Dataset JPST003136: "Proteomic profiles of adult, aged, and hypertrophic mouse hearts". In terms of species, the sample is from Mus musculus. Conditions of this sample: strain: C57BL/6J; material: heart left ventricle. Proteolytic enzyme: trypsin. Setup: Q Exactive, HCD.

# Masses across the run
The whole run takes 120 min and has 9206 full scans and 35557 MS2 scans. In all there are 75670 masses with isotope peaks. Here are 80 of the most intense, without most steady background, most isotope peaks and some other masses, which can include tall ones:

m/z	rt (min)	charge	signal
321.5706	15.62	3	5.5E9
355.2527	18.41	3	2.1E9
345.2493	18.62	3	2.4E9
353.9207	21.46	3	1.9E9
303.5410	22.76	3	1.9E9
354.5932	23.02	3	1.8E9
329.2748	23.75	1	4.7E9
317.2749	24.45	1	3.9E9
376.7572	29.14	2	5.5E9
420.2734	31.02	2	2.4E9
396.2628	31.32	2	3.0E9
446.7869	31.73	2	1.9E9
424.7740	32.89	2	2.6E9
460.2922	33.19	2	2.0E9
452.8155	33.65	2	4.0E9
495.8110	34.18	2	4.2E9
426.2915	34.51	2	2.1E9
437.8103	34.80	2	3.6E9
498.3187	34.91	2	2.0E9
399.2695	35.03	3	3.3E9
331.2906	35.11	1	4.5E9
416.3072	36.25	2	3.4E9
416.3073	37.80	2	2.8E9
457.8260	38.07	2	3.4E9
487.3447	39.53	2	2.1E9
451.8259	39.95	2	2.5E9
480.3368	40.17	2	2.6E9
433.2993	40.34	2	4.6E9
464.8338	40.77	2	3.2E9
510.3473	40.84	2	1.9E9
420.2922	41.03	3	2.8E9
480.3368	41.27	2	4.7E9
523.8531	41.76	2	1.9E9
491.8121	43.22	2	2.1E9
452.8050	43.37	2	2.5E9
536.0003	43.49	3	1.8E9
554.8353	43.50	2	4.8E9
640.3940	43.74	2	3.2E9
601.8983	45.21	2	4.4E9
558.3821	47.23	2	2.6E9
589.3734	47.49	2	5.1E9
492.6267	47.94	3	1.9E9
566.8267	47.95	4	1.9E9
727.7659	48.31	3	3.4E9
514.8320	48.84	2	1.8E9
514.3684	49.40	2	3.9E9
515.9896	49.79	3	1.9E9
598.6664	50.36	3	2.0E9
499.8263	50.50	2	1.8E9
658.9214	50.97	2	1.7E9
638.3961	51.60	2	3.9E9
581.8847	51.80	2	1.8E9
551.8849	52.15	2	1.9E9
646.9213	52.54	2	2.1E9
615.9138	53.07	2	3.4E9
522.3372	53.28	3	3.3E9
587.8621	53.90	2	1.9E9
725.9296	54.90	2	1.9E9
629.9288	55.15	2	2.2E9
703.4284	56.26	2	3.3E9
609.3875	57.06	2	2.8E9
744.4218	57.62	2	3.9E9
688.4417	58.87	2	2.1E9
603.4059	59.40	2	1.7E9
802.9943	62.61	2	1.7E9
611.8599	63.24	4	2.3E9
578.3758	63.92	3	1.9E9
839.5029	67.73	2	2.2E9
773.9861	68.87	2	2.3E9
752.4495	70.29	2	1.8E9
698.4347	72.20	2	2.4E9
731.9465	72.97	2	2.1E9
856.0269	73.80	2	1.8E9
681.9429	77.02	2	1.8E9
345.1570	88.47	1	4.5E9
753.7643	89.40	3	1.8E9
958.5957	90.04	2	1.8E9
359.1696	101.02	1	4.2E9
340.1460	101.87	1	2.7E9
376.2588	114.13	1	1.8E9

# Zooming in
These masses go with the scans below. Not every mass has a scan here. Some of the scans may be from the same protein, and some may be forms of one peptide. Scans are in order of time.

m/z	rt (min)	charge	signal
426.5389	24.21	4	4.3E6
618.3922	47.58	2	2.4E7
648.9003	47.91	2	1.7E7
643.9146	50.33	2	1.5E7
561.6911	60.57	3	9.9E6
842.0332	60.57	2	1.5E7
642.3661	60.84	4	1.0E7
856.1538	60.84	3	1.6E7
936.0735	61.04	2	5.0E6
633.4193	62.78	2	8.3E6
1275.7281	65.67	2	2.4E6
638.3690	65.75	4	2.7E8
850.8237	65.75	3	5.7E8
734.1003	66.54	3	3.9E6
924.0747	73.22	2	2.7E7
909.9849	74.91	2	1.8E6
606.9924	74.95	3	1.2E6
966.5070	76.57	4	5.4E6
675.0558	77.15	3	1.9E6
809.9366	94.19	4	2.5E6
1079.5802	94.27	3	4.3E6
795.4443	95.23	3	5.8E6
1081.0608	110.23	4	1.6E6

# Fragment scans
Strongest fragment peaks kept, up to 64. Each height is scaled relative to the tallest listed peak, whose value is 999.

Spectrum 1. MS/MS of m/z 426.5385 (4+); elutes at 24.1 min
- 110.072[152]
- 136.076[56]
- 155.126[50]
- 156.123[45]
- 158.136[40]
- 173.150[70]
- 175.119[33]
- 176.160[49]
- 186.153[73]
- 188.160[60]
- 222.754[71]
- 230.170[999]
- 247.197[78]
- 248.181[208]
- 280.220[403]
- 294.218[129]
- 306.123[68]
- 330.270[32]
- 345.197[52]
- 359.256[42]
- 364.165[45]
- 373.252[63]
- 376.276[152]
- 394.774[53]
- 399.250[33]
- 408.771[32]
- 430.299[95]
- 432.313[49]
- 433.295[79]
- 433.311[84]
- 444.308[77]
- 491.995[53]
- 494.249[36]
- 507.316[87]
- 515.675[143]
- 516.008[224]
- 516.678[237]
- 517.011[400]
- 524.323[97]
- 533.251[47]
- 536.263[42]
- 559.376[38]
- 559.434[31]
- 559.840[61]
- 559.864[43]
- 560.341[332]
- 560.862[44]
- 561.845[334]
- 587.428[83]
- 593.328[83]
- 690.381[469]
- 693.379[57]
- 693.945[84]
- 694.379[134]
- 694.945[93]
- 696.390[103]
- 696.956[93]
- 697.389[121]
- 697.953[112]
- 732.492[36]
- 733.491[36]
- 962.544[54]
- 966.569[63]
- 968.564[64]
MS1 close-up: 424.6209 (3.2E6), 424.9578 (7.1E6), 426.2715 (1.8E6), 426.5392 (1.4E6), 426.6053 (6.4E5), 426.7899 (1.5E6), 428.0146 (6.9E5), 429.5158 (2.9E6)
Annotation: 376.28 = y1 +K[TMT6plex], 444.31 = y4 2+ +PGK[TMT6plex], 587.43 = b1 +[TMT6plex]-K[TMT6plex], 294.22 = b1 2+, 408.77 = b4 2+ +ATG, 559.43 = a1, 230.17 = intact tag
First choice: [TMT6plex]-K[TMT6plex]ATGPGK[TMT6plex]K[TMT6plex]
Estimated confidence: 55%
Protein: Large ribosomal subunit protein eL14 (Rpl14, Q9CR57), if the peptide is right

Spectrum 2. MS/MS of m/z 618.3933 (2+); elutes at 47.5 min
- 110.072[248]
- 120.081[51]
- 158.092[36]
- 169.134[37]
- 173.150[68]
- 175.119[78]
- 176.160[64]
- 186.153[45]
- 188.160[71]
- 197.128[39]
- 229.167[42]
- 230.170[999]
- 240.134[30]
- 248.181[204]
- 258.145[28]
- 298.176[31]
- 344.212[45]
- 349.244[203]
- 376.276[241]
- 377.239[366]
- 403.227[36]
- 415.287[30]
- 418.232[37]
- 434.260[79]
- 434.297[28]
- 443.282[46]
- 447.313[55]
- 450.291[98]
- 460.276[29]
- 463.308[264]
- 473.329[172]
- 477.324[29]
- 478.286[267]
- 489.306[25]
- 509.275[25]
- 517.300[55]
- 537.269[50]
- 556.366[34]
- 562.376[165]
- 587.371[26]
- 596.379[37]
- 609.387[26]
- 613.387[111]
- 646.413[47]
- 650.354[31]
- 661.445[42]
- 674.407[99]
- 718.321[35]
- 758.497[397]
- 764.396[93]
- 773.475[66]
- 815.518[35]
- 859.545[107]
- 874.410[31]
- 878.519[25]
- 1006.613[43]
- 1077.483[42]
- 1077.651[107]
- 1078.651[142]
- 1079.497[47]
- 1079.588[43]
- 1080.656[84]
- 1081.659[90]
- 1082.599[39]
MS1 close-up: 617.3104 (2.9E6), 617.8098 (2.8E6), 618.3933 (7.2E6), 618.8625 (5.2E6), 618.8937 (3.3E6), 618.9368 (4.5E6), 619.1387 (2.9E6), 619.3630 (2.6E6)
Annotation: 376.28 = y1 +K[TMT6plex], 463.31 = y2 +S, 562.38 = y3 +V, 661.45 = y4 +V, 758.50 = y5 +P, 859.55 = y6 +T, 377.24 = b1 +[TMT6plex]-F, 478.29 = b2 +T, 674.41 = b4 +PV, 773.48 = b5 +V, 460.28 = b2-H2O, 349.24 = a1, 450.29 = a2, 646.41 = a4, 609.39 = prec-H2O 2+, 298.18 = internal TPV, 120.08 = immonium F, 230.17 = intact tag
First choice: [TMT6plex]-FTPVVSK[TMT6plex]
Estimated confidence: 99%
Protein: Zyxin (Zyx, Q62523)

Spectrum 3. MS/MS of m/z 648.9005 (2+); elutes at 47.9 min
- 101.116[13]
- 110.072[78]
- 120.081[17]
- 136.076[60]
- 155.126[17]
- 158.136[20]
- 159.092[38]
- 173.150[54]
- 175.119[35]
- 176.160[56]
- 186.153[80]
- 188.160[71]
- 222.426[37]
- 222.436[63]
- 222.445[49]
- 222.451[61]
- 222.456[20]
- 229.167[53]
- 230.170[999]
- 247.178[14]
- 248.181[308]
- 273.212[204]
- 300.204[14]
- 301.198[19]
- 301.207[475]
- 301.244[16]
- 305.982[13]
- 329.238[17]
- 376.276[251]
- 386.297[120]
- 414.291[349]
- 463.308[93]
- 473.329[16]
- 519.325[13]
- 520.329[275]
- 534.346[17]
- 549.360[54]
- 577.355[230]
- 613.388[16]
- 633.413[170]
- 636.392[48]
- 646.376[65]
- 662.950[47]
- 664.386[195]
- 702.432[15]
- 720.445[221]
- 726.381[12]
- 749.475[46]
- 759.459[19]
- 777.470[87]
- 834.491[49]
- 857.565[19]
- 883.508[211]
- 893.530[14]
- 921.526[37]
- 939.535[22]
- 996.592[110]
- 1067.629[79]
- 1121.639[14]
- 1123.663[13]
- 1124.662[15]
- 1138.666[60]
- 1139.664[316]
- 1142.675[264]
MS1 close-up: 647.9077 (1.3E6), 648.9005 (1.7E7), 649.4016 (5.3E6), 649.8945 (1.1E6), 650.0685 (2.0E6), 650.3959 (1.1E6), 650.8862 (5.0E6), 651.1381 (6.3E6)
Annotation: 376.28 = y1 +K[TMT6plex], 463.31 = y2 +S, 520.33 = y3 +G, 633.41 = y4 +L, 720.45 = y5 +S, 883.51 = y6 +Y, 996.59 = y7 +L, 301.21 = b1 +[TMT6plex]-A, 414.29 = b2 +L, 577.36 = b3 +Y, 664.39 = b4 +S, 777.47 = b5 +L, 834.49 = b6 +G, 921.53 = b7 +S, 702.43 = y5-H2O, 646.38 = b4-H2O, 759.46 = b5-H2O, 273.21 = a1, 386.30 = a2, 549.36 = a3, 636.39 = a4, 749.48 = a5, 893.53 = a7, 136.08 = immonium Y, 230.17 = intact tag
First choice: [TMT6plex]-ALYSLGSK[TMT6plex]
Estimated confidence: 99%
Protein: ADP-ribosylhydrolase ARH1 (Adprh, P54923)

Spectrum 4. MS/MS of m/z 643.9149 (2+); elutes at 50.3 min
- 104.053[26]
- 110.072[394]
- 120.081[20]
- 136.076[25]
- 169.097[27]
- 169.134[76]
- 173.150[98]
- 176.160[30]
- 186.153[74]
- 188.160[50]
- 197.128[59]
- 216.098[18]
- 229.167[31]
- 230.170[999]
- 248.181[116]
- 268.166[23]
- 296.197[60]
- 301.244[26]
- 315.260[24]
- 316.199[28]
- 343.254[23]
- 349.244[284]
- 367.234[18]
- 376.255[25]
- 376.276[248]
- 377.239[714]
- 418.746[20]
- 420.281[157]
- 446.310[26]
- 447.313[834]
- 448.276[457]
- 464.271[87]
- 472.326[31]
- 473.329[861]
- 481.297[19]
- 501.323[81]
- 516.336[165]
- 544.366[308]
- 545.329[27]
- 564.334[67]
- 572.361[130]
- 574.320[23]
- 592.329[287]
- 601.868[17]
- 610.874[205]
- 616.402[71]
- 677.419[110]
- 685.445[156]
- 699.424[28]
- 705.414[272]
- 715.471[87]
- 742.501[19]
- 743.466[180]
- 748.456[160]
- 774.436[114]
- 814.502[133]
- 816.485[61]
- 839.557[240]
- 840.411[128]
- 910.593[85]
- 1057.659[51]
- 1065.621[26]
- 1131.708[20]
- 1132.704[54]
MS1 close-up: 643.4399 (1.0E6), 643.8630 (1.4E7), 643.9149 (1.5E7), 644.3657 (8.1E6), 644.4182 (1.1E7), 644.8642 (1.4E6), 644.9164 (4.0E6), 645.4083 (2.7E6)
Annotation: 376.28 = y1 +K[TMT6plex], 473.33 = y2 +P, 544.37 = y3 +A, 742.50 = y5 +VV, 839.56 = y6 +P, 420.28 = y6 2+, 910.59 = y7 +A, 377.24 = b1 +[TMT6plex]-F, 448.28 = b2 +A, 545.33 = b3 +P, 743.47 = b5 +VV, 814.50 = b6 +A, 349.24 = a1, 715.47 = a5, 169.10 = internal AP, 169.13 = internal PV-CO, 197.13 = internal PV, 268.17 = internal APV, 296.20 = internal PVV, 367.23 = internal APVV, 120.08 = immonium F, 230.17 = intact tag
First choice: [TMT6plex]-FAPVVAPK[TMT6plex]
Estimated confidence: 98%
Protein: Zyxin (Zyx, Q62523)

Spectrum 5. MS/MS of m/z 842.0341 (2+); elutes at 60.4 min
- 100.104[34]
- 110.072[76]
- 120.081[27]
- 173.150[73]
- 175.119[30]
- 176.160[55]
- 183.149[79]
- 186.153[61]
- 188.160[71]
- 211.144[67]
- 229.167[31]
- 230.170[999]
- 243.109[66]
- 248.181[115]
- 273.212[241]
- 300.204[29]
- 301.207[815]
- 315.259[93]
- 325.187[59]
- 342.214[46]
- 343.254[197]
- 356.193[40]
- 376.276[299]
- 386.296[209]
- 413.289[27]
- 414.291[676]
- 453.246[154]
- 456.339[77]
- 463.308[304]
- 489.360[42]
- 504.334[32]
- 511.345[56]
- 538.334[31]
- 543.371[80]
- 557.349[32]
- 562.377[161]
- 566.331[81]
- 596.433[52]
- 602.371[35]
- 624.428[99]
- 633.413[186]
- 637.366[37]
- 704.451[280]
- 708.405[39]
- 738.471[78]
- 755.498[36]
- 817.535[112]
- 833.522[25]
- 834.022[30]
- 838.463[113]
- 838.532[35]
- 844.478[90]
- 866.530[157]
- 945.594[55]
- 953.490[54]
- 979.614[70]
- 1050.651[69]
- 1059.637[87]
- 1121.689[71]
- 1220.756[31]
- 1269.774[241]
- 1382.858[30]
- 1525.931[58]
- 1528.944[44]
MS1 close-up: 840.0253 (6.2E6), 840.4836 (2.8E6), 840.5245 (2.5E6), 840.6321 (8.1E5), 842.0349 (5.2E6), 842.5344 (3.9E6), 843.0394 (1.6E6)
Annotation: 376.28 = y1 +K[TMT6plex], 463.31 = y2 +S, 562.38 = y3 +V, 633.41 = y4 +A, 704.45 = y5 +A, 817.54 = y6 +I, 945.59 = y7 +Q, 1059.64 = y8 +N, 1269.77 = y10 +PI, 1382.86 = y11 +L, 301.21 = b1 +[TMT6plex]-A, 414.29 = b2 +L, 511.35 = b3 +P, 624.43 = b4 +I, 738.47 = b5 +N, 866.53 = b6 +Q, 979.61 = b7 +I, 1050.65 = b8 +A, 1121.69 = b9 +A, 1220.76 = b10 +V, 273.21 = a1, 386.30 = a2, 596.43 = a4, 838.53 = a6, 833.52 = prec-NH3 2+, 183.15 = internal LP-CO, 211.14 = internal LP, 243.11 = internal NQ, 325.19 = internal PIN, 356.19 = internal INQ, 453.25 = internal PINQ, 566.33 = internal PINQI, 637.37 = internal PINQIA, 230.17 = intact tag, 834.02 = prec-NH3 2+ isotope
First choice: [TMT6plex]-ALPINQIAAVSK[TMT6plex]
Estimated confidence: 99%
Protein: Trifunctional enzyme subunit alpha, mitochondrial (Hadha, Q8BMS1)

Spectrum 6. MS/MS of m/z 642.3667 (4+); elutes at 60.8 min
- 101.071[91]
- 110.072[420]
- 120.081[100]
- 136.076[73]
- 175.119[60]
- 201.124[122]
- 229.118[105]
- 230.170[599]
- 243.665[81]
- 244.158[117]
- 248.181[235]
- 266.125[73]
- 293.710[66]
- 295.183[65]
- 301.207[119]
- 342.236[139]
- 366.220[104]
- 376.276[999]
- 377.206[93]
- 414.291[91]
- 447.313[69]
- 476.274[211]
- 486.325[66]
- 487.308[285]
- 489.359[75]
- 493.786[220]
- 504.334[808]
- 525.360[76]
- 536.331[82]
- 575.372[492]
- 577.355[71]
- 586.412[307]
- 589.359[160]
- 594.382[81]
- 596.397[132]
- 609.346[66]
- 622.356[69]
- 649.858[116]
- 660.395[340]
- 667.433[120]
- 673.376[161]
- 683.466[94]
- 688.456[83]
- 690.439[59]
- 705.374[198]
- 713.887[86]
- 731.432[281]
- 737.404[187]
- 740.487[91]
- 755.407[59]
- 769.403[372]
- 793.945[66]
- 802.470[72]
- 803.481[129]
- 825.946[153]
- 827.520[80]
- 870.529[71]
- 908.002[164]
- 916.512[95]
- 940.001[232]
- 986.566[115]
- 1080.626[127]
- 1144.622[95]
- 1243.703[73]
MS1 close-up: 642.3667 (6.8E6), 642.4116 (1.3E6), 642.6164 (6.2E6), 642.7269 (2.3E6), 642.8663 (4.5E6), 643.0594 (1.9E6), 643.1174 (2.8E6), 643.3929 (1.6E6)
Annotation: 376.28 = y1 +K[TMT6plex], 504.33 = y2 +Q, 575.37 = y3 +A, 688.46 = y4 +L, 803.48 = y5 +D, 377.21 = b1 +[TMT6plex]-M[Oxidation], 476.27 = b2 +V, 589.36 = b3 +L, 660.40 = b4 +A, 731.43 = b5 +A, 802.47 = b6 +A, 916.51 = b8 +GG, 1144.62 = b10 +VE, 705.37 = b12 2+ +HQ, 769.40 = b13 2+ +Q, 825.95 = b14 2+ +L, 940.00 = b16 2+ +LD, 486.33 = y2-H2O, 487.31 = y2-NH3, 244.16 = y2-NH3 2+, 525.36 = b3-CH4SO, 596.40 = b4-CH4SO, 667.43 = b5-CH4SO, 1080.63 = b10-CH4SO, 201.12 = internal VE-CO, 229.12 = internal VE, 266.13 = internal HQ, 101.07 = immonium Q, 110.07 = immonium H, 230.17 = intact tag
First choice: [TMT6plex]-M[Oxidation]VLAAAGGVEHQQLLDLAQK[TMT6plex]
Estimated confidence: 99%
Protein: Cytochrome b-c1 complex subunit 1, mitochondrial (Uqcrc1, Q9CZ13)
Apparently also in the isolation window: [TMT6plex]-LREMLNISGPPLK[TMT6plex], charge 3, m/z 642.72; its peaks: 489.36 = y2, 586.41 = y3, 683.47 = y4, 740.49 = y5, 827.52 = y6, 986.57 = b6, 1243.70 = b9

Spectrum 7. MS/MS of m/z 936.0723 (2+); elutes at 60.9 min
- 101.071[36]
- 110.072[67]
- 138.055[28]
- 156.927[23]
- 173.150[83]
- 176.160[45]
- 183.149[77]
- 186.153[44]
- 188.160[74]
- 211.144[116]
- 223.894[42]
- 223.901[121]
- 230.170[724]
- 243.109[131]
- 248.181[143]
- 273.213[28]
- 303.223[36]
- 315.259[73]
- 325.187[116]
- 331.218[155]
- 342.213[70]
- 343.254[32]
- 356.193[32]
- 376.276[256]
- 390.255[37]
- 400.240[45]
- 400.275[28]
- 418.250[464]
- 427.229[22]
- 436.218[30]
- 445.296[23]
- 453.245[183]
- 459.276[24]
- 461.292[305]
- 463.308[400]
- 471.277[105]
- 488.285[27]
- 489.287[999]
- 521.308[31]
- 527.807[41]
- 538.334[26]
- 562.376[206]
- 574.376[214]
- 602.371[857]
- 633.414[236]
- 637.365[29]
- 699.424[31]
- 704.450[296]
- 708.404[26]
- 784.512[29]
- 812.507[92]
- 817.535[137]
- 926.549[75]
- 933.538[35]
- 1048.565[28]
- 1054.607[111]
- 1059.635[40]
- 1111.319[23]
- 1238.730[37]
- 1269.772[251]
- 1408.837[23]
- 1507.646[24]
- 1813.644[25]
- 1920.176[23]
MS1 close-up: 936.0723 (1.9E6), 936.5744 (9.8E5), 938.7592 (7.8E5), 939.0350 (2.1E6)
Relative to scan 5, the neutral mass is about 188.08 Da heavier. Recurring here: that scan's y1, y2, y3, y4, y5, y6, y8 and y10. Moved by the same mass: scan 5's b1 to 489.29 (b3 here), b2 to 602.37 (b4 here), b3 to 699.42 (b5 here), b4 to 812.51 (b6 here), b5 to 926.55 (b7 here).
Annotation: 376.28 = y1 +K[TMT6plex], 463.31 = y2 +S, 562.38 = y3 +V, 633.41 = y4 +A, 704.45 = y5 +A, 817.54 = y6 +I, 1059.64 = y8 +NQ, 1269.77 = y10 +PI, 331.22 = b1 +[TMT6plex]-T, 418.25 = b2 +S, 489.29 = b3 +A, 602.37 = b4 +L, 699.42 = b5 +P, 812.51 = b6 +I, 926.55 = b7 +N, 1054.61 = b8 +Q, 1238.73 = b10 +IA, 1408.84 = b12 +AV, 445.30 = y2-H2O, 400.24 = b2-H2O, 471.28 = b3-H2O, 303.22 = a1, 390.26 = a2, 461.29 = a3, 574.38 = a4, 784.51 = a6, 183.15 = internal LP-CO, 211.14 = internal LP, 243.11 = internal NQ, 325.19 = internal PIN, 356.19 = internal INQ, 427.23 = internal NQIA, 453.25 = internal PINQ, 637.37 = internal PINQIA, 101.07 = immonium Q, 230.17 = intact tag
First choice: [TMT6plex]-TSALPINQIAAVSK[TMT6plex]
Estimated confidence: 99%
Protein: Trifunctional enzyme subunit alpha, mitochondrial (Hadha, Q8BMS1)

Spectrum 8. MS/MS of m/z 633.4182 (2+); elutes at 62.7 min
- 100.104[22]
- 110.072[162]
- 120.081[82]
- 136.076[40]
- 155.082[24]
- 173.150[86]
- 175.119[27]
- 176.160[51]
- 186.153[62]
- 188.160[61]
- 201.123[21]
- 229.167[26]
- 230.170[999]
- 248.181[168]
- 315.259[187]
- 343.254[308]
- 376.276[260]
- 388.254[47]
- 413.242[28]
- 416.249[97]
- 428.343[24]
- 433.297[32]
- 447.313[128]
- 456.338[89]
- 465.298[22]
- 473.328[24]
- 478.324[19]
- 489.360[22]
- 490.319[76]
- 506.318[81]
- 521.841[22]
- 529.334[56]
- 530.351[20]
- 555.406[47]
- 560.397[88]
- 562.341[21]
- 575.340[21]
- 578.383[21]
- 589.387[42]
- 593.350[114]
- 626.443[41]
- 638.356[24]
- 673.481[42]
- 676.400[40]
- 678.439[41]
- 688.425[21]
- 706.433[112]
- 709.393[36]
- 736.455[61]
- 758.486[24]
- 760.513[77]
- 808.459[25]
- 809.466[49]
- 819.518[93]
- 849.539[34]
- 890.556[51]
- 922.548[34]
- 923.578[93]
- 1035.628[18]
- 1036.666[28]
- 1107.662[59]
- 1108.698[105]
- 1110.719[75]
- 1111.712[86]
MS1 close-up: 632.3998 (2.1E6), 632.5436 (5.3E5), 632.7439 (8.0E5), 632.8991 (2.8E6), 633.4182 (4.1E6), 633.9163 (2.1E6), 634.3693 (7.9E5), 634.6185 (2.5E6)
Annotation: 376.28 = y1 +K[TMT6plex], 447.31 = y2 +A, 560.40 = y3 +L, 673.48 = y4 +L, 760.51 = y5 +S, 923.58 = y6 +Y, 343.25 = b1 +[TMT6plex]-L, 506.32 = b2 +Y, 593.35 = b3 +S, 706.43 = b4 +L, 819.52 = b5 +L, 890.56 = b6 +A, 575.34 = b3-H2O, 688.43 = b4-H2O, 315.26 = a1, 478.32 = a2, 678.44 = a4, 136.08 = immonium Y, 230.17 = intact tag
First choice: [TMT6plex]-LYSLLAK[TMT6plex]
Estimated confidence: 99%
Protein: ADP-ribosylhydrolase ARH1 (Adprh, P54923)

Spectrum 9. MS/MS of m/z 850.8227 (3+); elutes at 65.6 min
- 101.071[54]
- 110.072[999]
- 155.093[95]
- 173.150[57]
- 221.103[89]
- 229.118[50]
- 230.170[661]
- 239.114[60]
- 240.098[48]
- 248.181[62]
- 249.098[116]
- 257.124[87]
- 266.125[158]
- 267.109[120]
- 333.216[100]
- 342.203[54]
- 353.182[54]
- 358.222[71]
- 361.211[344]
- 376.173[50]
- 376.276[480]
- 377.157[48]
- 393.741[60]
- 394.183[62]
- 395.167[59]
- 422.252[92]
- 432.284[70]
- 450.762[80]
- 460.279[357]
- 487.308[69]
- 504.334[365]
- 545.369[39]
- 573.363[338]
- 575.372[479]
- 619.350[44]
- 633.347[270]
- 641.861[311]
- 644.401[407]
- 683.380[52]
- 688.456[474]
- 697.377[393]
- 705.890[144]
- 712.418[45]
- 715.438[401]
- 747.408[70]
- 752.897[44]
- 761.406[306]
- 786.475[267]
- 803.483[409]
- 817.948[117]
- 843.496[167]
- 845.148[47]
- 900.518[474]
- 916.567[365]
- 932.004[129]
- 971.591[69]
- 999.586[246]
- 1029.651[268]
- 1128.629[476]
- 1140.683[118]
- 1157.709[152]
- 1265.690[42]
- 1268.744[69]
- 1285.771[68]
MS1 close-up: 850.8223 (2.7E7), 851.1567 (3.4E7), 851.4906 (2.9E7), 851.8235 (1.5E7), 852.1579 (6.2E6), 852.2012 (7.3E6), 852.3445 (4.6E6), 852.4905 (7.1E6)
Compared with scan 6, this peptide measures about 15.99 Da lighter. Shared peaks include that scan's y1, y2, y3, y4 and y5. Shifted by that mass: scan 6's b1 to 361.21, b2 to 460.28, b3 to 573.36, b4 to 644.40, b5 to 715.44.
Annotation: 376.28 = y1 +K[TMT6plex], 504.33 = y2 +Q, 575.37 = y3 +A, 688.46 = y4 +L, 803.48 = y5 +D, 916.57 = y6 +L, 1029.65 = y7 +L, 1157.71 = y8 +Q, 1285.77 = y9 +Q, 361.21 = b1 +[TMT6plex]-M, 460.28 = b2 +V, 573.36 = b3 +L, 644.40 = b4 +A, 715.44 = b5 +A, 786.48 = b6 +A, 843.50 = b7 +G, 900.52 = b8 +G, 999.59 = b9 +V, 1128.63 = b10 +E, 1265.69 = b11 +H, 633.35 = b11 2+, 697.38 = b12 2+ +Q, 761.41 = b13 2+ +Q, 817.95 = b14 2+ +L, 932.00 = b16 2+ +LD, 487.31 = y2-NH3, 1140.68 = y8-NH3, 1268.74 = y9-NH3, 752.90 = b13-NH3 2+, 333.22 = a1, 432.28 = a2, 545.37 = a3, 971.59 = a9, 845.15 = prec-NH3 3+, 229.12 = internal VE, 239.11 = internal EH-CO, 249.10 = internal EH-H2O, 257.12 = internal QQ, 266.13 = internal HQ, 267.11 = internal EH, 342.20 = internal LLD, 377.16 = internal EHQ-H2O, 394.18 = internal HQQ, 395.17 = internal EHQ, 101.07 = immonium Q, 110.07 = immonium H, 230.17 = intact tag
First choice: [TMT6plex]-MVLAAAGGVEHQQLLDLAQK[TMT6plex]
Estimated confidence: 99%
Protein: Cytochrome b-c1 complex subunit 1, mitochondrial (Uqcrc1, Q9CZ13)

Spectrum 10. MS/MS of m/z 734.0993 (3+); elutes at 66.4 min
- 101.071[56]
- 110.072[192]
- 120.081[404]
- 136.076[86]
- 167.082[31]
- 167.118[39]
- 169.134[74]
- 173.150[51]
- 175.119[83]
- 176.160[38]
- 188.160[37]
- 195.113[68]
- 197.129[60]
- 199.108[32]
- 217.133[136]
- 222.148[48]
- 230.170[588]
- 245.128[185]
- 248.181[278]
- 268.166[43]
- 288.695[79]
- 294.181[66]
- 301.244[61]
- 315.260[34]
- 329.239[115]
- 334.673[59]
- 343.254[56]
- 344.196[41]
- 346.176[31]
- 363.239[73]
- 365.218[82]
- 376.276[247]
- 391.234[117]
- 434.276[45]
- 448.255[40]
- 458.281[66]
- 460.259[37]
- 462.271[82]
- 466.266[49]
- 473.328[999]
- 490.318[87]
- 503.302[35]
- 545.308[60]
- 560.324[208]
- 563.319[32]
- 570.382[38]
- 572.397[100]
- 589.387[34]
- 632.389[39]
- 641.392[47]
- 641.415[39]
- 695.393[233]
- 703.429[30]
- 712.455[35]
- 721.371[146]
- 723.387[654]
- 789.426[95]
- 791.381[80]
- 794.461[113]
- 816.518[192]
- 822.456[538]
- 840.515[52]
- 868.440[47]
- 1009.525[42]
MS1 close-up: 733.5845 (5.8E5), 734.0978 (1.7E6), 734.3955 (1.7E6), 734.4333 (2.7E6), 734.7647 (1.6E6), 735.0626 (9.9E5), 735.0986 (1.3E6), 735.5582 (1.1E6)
Annotation: 376.28 = y1 +K[TMT6plex], 473.33 = y2 +P, 572.40 = y3 +V, 816.52 = y5 +PF, 641.39 = y10 2+, 329.24 = b1 +[TMT6plex]-V, 503.30 = b3 +SS, 560.32 = b4 +G, 723.39 = b5 +Y, 822.46 = b6 +V, 632.39 = y10-H2O 2+, 301.24 = a1, 695.39 = a5, 794.46 = a6, 167.12 = internal PP-CO, 169.13 = internal VP-CO, 195.11 = internal PP, 197.13 = internal VP, 199.11 = internal TP, 217.13 = internal PF-CO, 245.13 = internal PF, 268.17 = internal PVA, 294.18 = internal VPP, 344.20 = internal PFV, 346.18 = internal TPF, 365.22 = internal PPVA, 391.23 = internal VPPP, 462.27 = internal PPPVA, 466.27 = internal PPVAT, 563.32 = internal PPPVAT, 120.08 = immonium F, 136.08 = immonium Y, 230.17 = intact tag
First choice: [TMT6plex]-VSSGYVPPPVATPFVPK[TMT6plex]
Estimated confidence: 99%
Protein: Zyxin (Zyx, Q62523)

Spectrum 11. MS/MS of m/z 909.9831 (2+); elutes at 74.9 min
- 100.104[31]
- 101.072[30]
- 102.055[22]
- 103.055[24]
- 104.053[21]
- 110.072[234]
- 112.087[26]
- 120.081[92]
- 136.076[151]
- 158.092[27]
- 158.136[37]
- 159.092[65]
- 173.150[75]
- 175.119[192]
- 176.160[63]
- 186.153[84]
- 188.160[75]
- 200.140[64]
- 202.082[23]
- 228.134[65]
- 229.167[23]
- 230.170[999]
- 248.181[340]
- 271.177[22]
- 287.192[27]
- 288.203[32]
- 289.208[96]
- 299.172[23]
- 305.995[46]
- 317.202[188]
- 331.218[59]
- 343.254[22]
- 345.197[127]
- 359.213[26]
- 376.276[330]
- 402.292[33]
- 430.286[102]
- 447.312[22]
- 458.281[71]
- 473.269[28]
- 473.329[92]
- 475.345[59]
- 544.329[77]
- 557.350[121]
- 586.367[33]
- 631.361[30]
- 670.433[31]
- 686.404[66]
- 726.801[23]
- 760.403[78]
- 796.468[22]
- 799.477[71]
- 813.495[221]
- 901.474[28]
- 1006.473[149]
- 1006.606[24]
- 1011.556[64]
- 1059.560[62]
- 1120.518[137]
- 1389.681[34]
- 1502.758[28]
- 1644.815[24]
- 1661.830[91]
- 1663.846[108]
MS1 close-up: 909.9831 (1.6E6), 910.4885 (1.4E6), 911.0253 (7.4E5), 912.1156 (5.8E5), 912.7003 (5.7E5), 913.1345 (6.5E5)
Annotation: 175.12 = y1 +R, 288.20 = y2 +L, 586.37 = y5 +LAN, 813.50 = y7 +NI, 1059.56 = y9 +MD, 1389.68 = y12 +NSE, 1502.76 = y13 +L, 317.20 = b1 +[TMT6plex]-S, 430.29 = b2 +L, 544.33 = b3 +N, 631.36 = b4 +S, 760.40 = b5 +E, 1006.47 = b7 +MD, 1120.52 = b8 +N, 158.09 = y1-NH3, 271.18 = y2-NH3, 796.47 = y7-NH3, 289.21 = a1, 402.29 = a2, 901.47 = prec-NH3 2+, 299.17 = internal LAN, 102.06 = immonium E, 104.05 = immonium M, 112.09 = immonium R-NH3, 230.17 = intact tag
First choice: [TMT6plex]-SLNSEMDNILANLR
Estimated confidence: 99%
Protein: Trifunctional enzyme subunit alpha, mitochondrial (Hadha, Q8BMS1)

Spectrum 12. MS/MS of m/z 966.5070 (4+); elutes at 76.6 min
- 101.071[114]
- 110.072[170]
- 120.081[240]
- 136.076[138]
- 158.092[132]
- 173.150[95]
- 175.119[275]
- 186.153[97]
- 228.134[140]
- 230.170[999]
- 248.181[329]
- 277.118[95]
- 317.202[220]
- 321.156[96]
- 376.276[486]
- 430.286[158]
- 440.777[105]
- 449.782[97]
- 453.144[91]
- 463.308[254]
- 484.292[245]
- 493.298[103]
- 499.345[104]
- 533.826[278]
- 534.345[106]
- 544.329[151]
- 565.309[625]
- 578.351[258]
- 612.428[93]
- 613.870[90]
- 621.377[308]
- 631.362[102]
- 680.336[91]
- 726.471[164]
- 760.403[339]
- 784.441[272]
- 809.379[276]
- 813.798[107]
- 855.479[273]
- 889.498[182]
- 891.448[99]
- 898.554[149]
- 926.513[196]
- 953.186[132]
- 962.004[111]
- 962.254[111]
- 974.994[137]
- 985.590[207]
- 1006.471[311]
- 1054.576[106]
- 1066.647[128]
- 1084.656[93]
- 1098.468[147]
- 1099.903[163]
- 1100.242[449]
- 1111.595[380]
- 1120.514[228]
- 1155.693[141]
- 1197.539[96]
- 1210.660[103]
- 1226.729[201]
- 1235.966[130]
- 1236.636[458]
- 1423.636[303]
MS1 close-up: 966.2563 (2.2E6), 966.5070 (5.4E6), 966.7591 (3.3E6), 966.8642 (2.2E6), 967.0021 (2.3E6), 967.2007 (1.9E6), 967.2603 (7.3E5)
Annotation: 175.12 = y1 +R, 565.31 = y4 +VQY, 680.34 = y5 +D, 809.38 = y6 +E, 1098.47 = y9 +SSD, 1197.54 = y10 +V, 1423.64 = y12 +PE, 974.99 = y15 2+ +PAK[TMT6plex], 317.20 = b1 +[TMT6plex]-S, 430.29 = b2 +L, 544.33 = b3 +N, 631.36 = b4 +S, 760.40 = b5 +E, 891.45 = b6 +M, 1006.47 = b7 +D, 1120.51 = b8 +N, 813.80 = b18 3+, 1099.90 = b26 3+, 158.09 = y1-NH3, 321.16 = y2-NH3, 962.00 = prec-NH3 4+, 101.07 = immonium Q, 136.08 = immonium Y, 230.17 = intact tag, 962.25 = prec-NH3 4+ isotope, 1100.24 = b26 3+ isotope
First choice: [TMT6plex]-SLNSEMDNILANLRLPAK[TMT6plex]PEVSSDEDVQYR as its M+1 isotope
Estimated confidence: 85%
Alternatives: [TMT6plex]-SLNSEMDNILAN[Deamidated]LRLPAK[TMT6plex]PEVSSDEDVQYR 15%
Either deamidation, or the instrument picked a heavier isotope.
Protein: Trifunctional enzyme subunit alpha, mitochondrial (Hadha, Q8BMS1)

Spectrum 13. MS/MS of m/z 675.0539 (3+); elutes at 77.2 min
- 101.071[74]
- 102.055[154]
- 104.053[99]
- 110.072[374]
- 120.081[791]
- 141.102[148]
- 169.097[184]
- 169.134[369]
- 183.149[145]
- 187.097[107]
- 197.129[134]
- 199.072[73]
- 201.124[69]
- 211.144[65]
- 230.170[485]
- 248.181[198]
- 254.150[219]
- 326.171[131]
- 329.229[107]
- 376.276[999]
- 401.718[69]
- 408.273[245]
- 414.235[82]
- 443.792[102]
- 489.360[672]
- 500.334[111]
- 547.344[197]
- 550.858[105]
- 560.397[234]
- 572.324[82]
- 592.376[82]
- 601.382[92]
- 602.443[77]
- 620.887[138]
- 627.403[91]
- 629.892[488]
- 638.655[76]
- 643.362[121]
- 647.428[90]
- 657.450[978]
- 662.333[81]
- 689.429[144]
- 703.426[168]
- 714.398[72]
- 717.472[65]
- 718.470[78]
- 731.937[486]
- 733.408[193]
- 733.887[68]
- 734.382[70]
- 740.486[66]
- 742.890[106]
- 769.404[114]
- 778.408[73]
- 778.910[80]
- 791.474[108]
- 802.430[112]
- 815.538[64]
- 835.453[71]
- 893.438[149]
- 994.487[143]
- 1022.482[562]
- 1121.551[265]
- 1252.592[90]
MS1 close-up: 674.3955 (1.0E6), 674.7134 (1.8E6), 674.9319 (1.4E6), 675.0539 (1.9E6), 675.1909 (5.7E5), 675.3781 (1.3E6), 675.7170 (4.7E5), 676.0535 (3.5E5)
Annotation: 414.24 = y5, 815.54 = b3 +[TMT6plex]-K[TMT6plex]LD, 408.27 = b3 2+, 443.79 = b4 2+ +A, 500.33 = b5 2+ +L, 550.86 = b6 2+ +T, 601.38 = b7 2+ +T, 629.89 = b8 2+ +G, 703.43 = b9 2+ +F, 731.94 = b10 2+ +G, 592.38 = b7-H2O 2+, 620.89 = b8-H2O 2+, 254.15 = internal PVG, 120.08 = immonium F, 230.17 = intact tag
First choice: [TMT6plex]-K[TMT6plex]LDALTTGFGFPVGAA
Estimated confidence: 90%
Protein: Trifunctional enzyme subunit alpha, mitochondrial (Hadha, Q8BMS1)

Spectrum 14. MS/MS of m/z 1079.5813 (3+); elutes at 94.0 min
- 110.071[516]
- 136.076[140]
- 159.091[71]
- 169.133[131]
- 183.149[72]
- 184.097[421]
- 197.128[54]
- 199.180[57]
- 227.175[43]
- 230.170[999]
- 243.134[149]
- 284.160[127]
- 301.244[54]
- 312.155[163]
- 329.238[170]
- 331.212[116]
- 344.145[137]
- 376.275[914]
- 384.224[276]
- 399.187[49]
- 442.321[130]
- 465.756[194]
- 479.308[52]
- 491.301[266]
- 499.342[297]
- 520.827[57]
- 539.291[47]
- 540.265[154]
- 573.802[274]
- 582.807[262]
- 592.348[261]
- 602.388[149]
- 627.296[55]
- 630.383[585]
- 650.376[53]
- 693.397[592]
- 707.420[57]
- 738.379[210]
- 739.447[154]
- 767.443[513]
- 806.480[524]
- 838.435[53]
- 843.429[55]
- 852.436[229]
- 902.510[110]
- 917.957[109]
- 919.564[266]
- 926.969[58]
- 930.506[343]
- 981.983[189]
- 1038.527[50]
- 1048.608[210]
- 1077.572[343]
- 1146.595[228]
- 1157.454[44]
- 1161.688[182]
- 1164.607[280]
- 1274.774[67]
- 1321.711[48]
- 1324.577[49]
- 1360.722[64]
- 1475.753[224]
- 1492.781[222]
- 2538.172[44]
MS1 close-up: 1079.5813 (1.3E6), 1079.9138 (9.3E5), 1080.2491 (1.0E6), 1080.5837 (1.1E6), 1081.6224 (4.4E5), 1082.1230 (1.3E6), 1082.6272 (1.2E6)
Annotation: 376.28 = y1 +K[TMT6plex], 491.30 = y2 +D, 592.35 = y3 +T, 693.40 = y4 +T, 806.48 = y5 +I, 919.56 = y6 +I, 1048.61 = y7 +E, 1161.69 = y8 +L, 1274.77 = y9 +L, 329.24 = b1 +[TMT6plex]-V, 442.32 = b2 +I, 499.34 = b3 +G, 630.38 = b4 +M, 767.44 = b5 +H, 384.22 = b5 2+, 930.51 = b6 +Y, 465.76 = b6 2+, 1077.57 = b7 +F, 539.29 = b7 2+, 1164.61 = b8 +S, 582.81 = b8 2+, 1360.72 = b10 +PV, 1475.75 = b11 +D, 738.38 = b11 2+, 852.44 = b12 2+ +K[Succinyl], 917.96 = b13 2+ +M, 981.98 = b14 2+ +Q, 1038.53 = b15 2+ +L, 1146.60 = b8-H2O, 573.80 = b8-H2O 2+, 843.43 = b12-H2O 2+, 301.24 = a1, 602.39 = a4, 739.45 = a5, 902.51 = a6, 169.13 = internal PV-CO, 197.13 = internal PV, 199.18 = internal LL-CO, 227.18 = internal LL, 243.13 = internal LE, 284.16 = internal SPV, 312.16 = internal PVD, 344.15 = internal DK[Succinyl], 399.19 = internal SPVD, 540.27 = internal PVDK[Succinyl], 110.07 = immonium H, 136.08 = immonium Y, 230.17 = intact tag
First choice: [TMT6plex]-VIGMHYFSPVDK[Succinyl]MQLLEIITTDK[TMT6plex]
Estimated confidence: 90%
Protein: Trifunctional enzyme subunit alpha, mitochondrial (Hadha, Q8BMS1)

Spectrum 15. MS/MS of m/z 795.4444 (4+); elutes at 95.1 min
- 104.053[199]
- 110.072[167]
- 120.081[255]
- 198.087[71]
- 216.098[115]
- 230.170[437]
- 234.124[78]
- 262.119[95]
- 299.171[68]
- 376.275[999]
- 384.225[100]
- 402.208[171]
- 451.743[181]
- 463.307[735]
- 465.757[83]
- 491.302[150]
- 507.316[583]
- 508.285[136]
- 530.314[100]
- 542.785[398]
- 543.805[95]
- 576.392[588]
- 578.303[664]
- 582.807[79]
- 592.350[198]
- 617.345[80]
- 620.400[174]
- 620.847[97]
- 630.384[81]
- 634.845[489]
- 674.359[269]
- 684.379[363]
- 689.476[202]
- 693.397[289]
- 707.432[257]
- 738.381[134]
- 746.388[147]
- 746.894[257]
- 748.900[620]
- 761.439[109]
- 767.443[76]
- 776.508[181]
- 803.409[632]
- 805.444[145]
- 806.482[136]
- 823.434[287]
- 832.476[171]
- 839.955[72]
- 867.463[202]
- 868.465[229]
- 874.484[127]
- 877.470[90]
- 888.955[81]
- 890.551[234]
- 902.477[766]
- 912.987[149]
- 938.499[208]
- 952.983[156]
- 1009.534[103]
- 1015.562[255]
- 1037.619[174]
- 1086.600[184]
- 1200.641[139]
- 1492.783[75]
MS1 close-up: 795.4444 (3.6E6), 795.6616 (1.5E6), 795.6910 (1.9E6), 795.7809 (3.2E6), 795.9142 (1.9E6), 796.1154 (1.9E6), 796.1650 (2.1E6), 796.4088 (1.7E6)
Against scan 14, this peptide measures about 57.97 Da lighter. The peaks in common include that scan's b6 2+, b8 2+, b11 2+, y1, y2, y3, y4 and y5. Shifted by that mass, divided by the ion's charge: that scan's b12 2+ to 823.43, b13 2+ to 888.96, b14 2+ to 952.98, b15 2+ to 1009.53.
Annotation: 376.28 = y1 +K[TMT6plex], 491.30 = y2 +D, 592.35 = y3 +T, 693.40 = y4 +T, 806.48 = y5 +I, 630.38 = b4, 767.44 = b5 +H, 384.23 = b5 2+, 465.76 = b6 2+ +Y, 582.81 = b8 2+ +FS, 738.38 = b11 2+ +PVD, 823.43 = b12 2+ +K[Acetyl], 888.96 = b13 2+ +M, 952.98 = b14 2+ +Q, 1009.53 = b15 2+ +L, 104.05 = immonium M, 110.07 = immonium H, 120.08 = immonium F, 230.17 = intact tag
First choice: [TMT6plex]-VIGMHYFSPVDK[Acetyl]MQLLEIITTDK[TMT6plex]
Estimated confidence: 90%
Protein: Trifunctional enzyme subunit alpha, mitochondrial (Hadha, Q8BMS1)

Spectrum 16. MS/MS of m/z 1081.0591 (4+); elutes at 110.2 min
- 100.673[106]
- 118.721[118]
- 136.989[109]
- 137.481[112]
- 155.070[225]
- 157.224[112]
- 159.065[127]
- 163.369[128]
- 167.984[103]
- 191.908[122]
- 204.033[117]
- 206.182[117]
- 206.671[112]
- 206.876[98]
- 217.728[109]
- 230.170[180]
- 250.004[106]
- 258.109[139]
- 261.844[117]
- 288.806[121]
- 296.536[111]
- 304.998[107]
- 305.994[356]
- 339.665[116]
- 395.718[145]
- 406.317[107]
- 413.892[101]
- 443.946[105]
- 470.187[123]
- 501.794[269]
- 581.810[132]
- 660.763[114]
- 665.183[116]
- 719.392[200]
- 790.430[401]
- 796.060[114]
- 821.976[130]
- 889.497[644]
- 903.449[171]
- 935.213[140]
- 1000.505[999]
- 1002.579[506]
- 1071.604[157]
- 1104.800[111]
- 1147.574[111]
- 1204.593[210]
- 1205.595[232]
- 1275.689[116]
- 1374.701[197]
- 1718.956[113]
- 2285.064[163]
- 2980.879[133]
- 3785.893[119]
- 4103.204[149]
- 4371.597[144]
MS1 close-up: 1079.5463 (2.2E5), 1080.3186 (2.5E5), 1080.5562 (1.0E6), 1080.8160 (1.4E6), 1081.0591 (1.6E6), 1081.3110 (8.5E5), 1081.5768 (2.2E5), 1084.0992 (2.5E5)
Annotation: 903.45 = y8, 1000.51 = y9 +P, 1147.57 = y10 +F, 1204.59 = y11 +G, 1374.70 = y13 +GL, 719.39 = b4, 790.43 = b5 +A, 889.50 = b6 +V, 1002.58 = b7 +L, 1275.69 = b9 +C[Carbamidomethyl]L, 258.11 = internal AEG, 470.19 = internal PAEGD, 230.17 = intact tag, 1205.60 = y11 isotope
First choice: [TMT6plex]-FVNEAVLC[Carbamidomethyl]LQEGILATPAEGDIGAVFGLGFPPC[Carbamidomethyl]LGGPFR as its M+3 isotope
Estimated confidence: 50%
Alternatives: [TMT6plex]-FVNEAVLC[Carbamidomethyl]LQ[Deamidated]EGILATPAEGDIGAVFGLGFPPC[Carbamidomethyl]LGGPFR as its M+2 isotope 40%
Either deamidation, or the instrument picked a heavier isotope.
Protein: Trifunctional enzyme subunit alpha, mitochondrial (Hadha, Q8BMS1)

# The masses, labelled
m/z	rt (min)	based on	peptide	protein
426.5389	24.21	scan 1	[TMT6plex]-K[TMT6plex]ATGPGK[TMT6plex]K[TMT6plex] (uncertain)	Rpl14, if the peptide is right
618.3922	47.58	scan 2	[TMT6plex]-FTPVVSK[TMT6plex]	Zyx
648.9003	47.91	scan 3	[TMT6plex]-ALYSLGSK[TMT6plex]	Adprh
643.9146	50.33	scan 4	[TMT6plex]-FAPVVAPK[TMT6plex]	Zyx
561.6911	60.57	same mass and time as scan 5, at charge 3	[TMT6plex]-ALPINQIAAVSK[TMT6plex]	Hadha
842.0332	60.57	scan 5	[TMT6plex]-ALPINQIAAVSK[TMT6plex]	Hadha
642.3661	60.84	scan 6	[TMT6plex]-M[Oxidation]VLAAAGGVEHQQLLDLAQK[TMT6plex]	Uqcrc1
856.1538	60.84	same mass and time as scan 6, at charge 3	[TMT6plex]-M[Oxidation]VLAAAGGVEHQQLLDLAQK[TMT6plex]	Uqcrc1
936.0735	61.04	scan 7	[TMT6plex]-TSALPINQIAAVSK[TMT6plex]	Hadha
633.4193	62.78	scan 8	[TMT6plex]-LYSLLAK[TMT6plex]	Adprh
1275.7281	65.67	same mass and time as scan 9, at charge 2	[TMT6plex]-MVLAAAGGVEHQQLLDLAQK[TMT6plex]	Uqcrc1
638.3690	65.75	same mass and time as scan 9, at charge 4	[TMT6plex]-MVLAAAGGVEHQQLLDLAQK[TMT6plex]	Uqcrc1
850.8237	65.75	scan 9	[TMT6plex]-MVLAAAGGVEHQQLLDLAQK[TMT6plex]	Uqcrc1
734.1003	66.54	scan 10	[TMT6plex]-VSSGYVPPPVATPFVPK[TMT6plex]	Zyx
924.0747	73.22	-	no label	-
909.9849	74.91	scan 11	[TMT6plex]-SLNSEMDNILANLR	Hadha
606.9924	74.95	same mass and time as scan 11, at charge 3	[TMT6plex]-SLNSEMDNILANLR	Hadha
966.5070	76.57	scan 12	[TMT6plex]-SLNSEMDNILANLRLPAK[TMT6plex]PEVSSDEDVQYR as its M+1 isotope	Hadha
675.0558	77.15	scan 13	[TMT6plex]-K[TMT6plex]LDALTTGFGFPVGAA	Hadha
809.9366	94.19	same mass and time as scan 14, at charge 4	[TMT6plex]-VIGMHYFSPVDK[Succinyl]MQLLEIITTDK[TMT6plex]	Hadha
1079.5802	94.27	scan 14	[TMT6plex]-VIGMHYFSPVDK[Succinyl]MQLLEIITTDK[TMT6plex]	Hadha
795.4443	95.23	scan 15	[TMT6plex]-VIGMHYFSPVDK[Acetyl]MQLLEIITTDK[TMT6plex]	Hadha
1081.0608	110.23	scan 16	[TMT6plex]-FVNEAVLC[Carbamidomethyl]LQEGILATPAEGDIGAVFGLGFPPC[Carbamidomethyl]LGGPFR as its M+3 isotope (uncertain)	Hadha

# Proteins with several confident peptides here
- Scans 2, 4 and 10: 3 peptides of Zyxin (Zyx, Q62523). These scans cover residues 26-33, 169-185 and 264-270 of its 564 residues.
- Scans 3 and 8: 2 peptides of ADP-ribosylhydrolase ARH1 (Adprh, P54923). These scans cover residues 84-90 and 348-355 of its 362 residues.
- Scans 5, 7, 11, 12, 13, 14, 15 and 16: 7 peptides of Trifunctional enzyme subunit alpha, mitochondrial (Hadha, Q8BMS1). These scans cover residues 476-489, 494-516, 570-585, 647-676 and 681-719 of its 763 residues.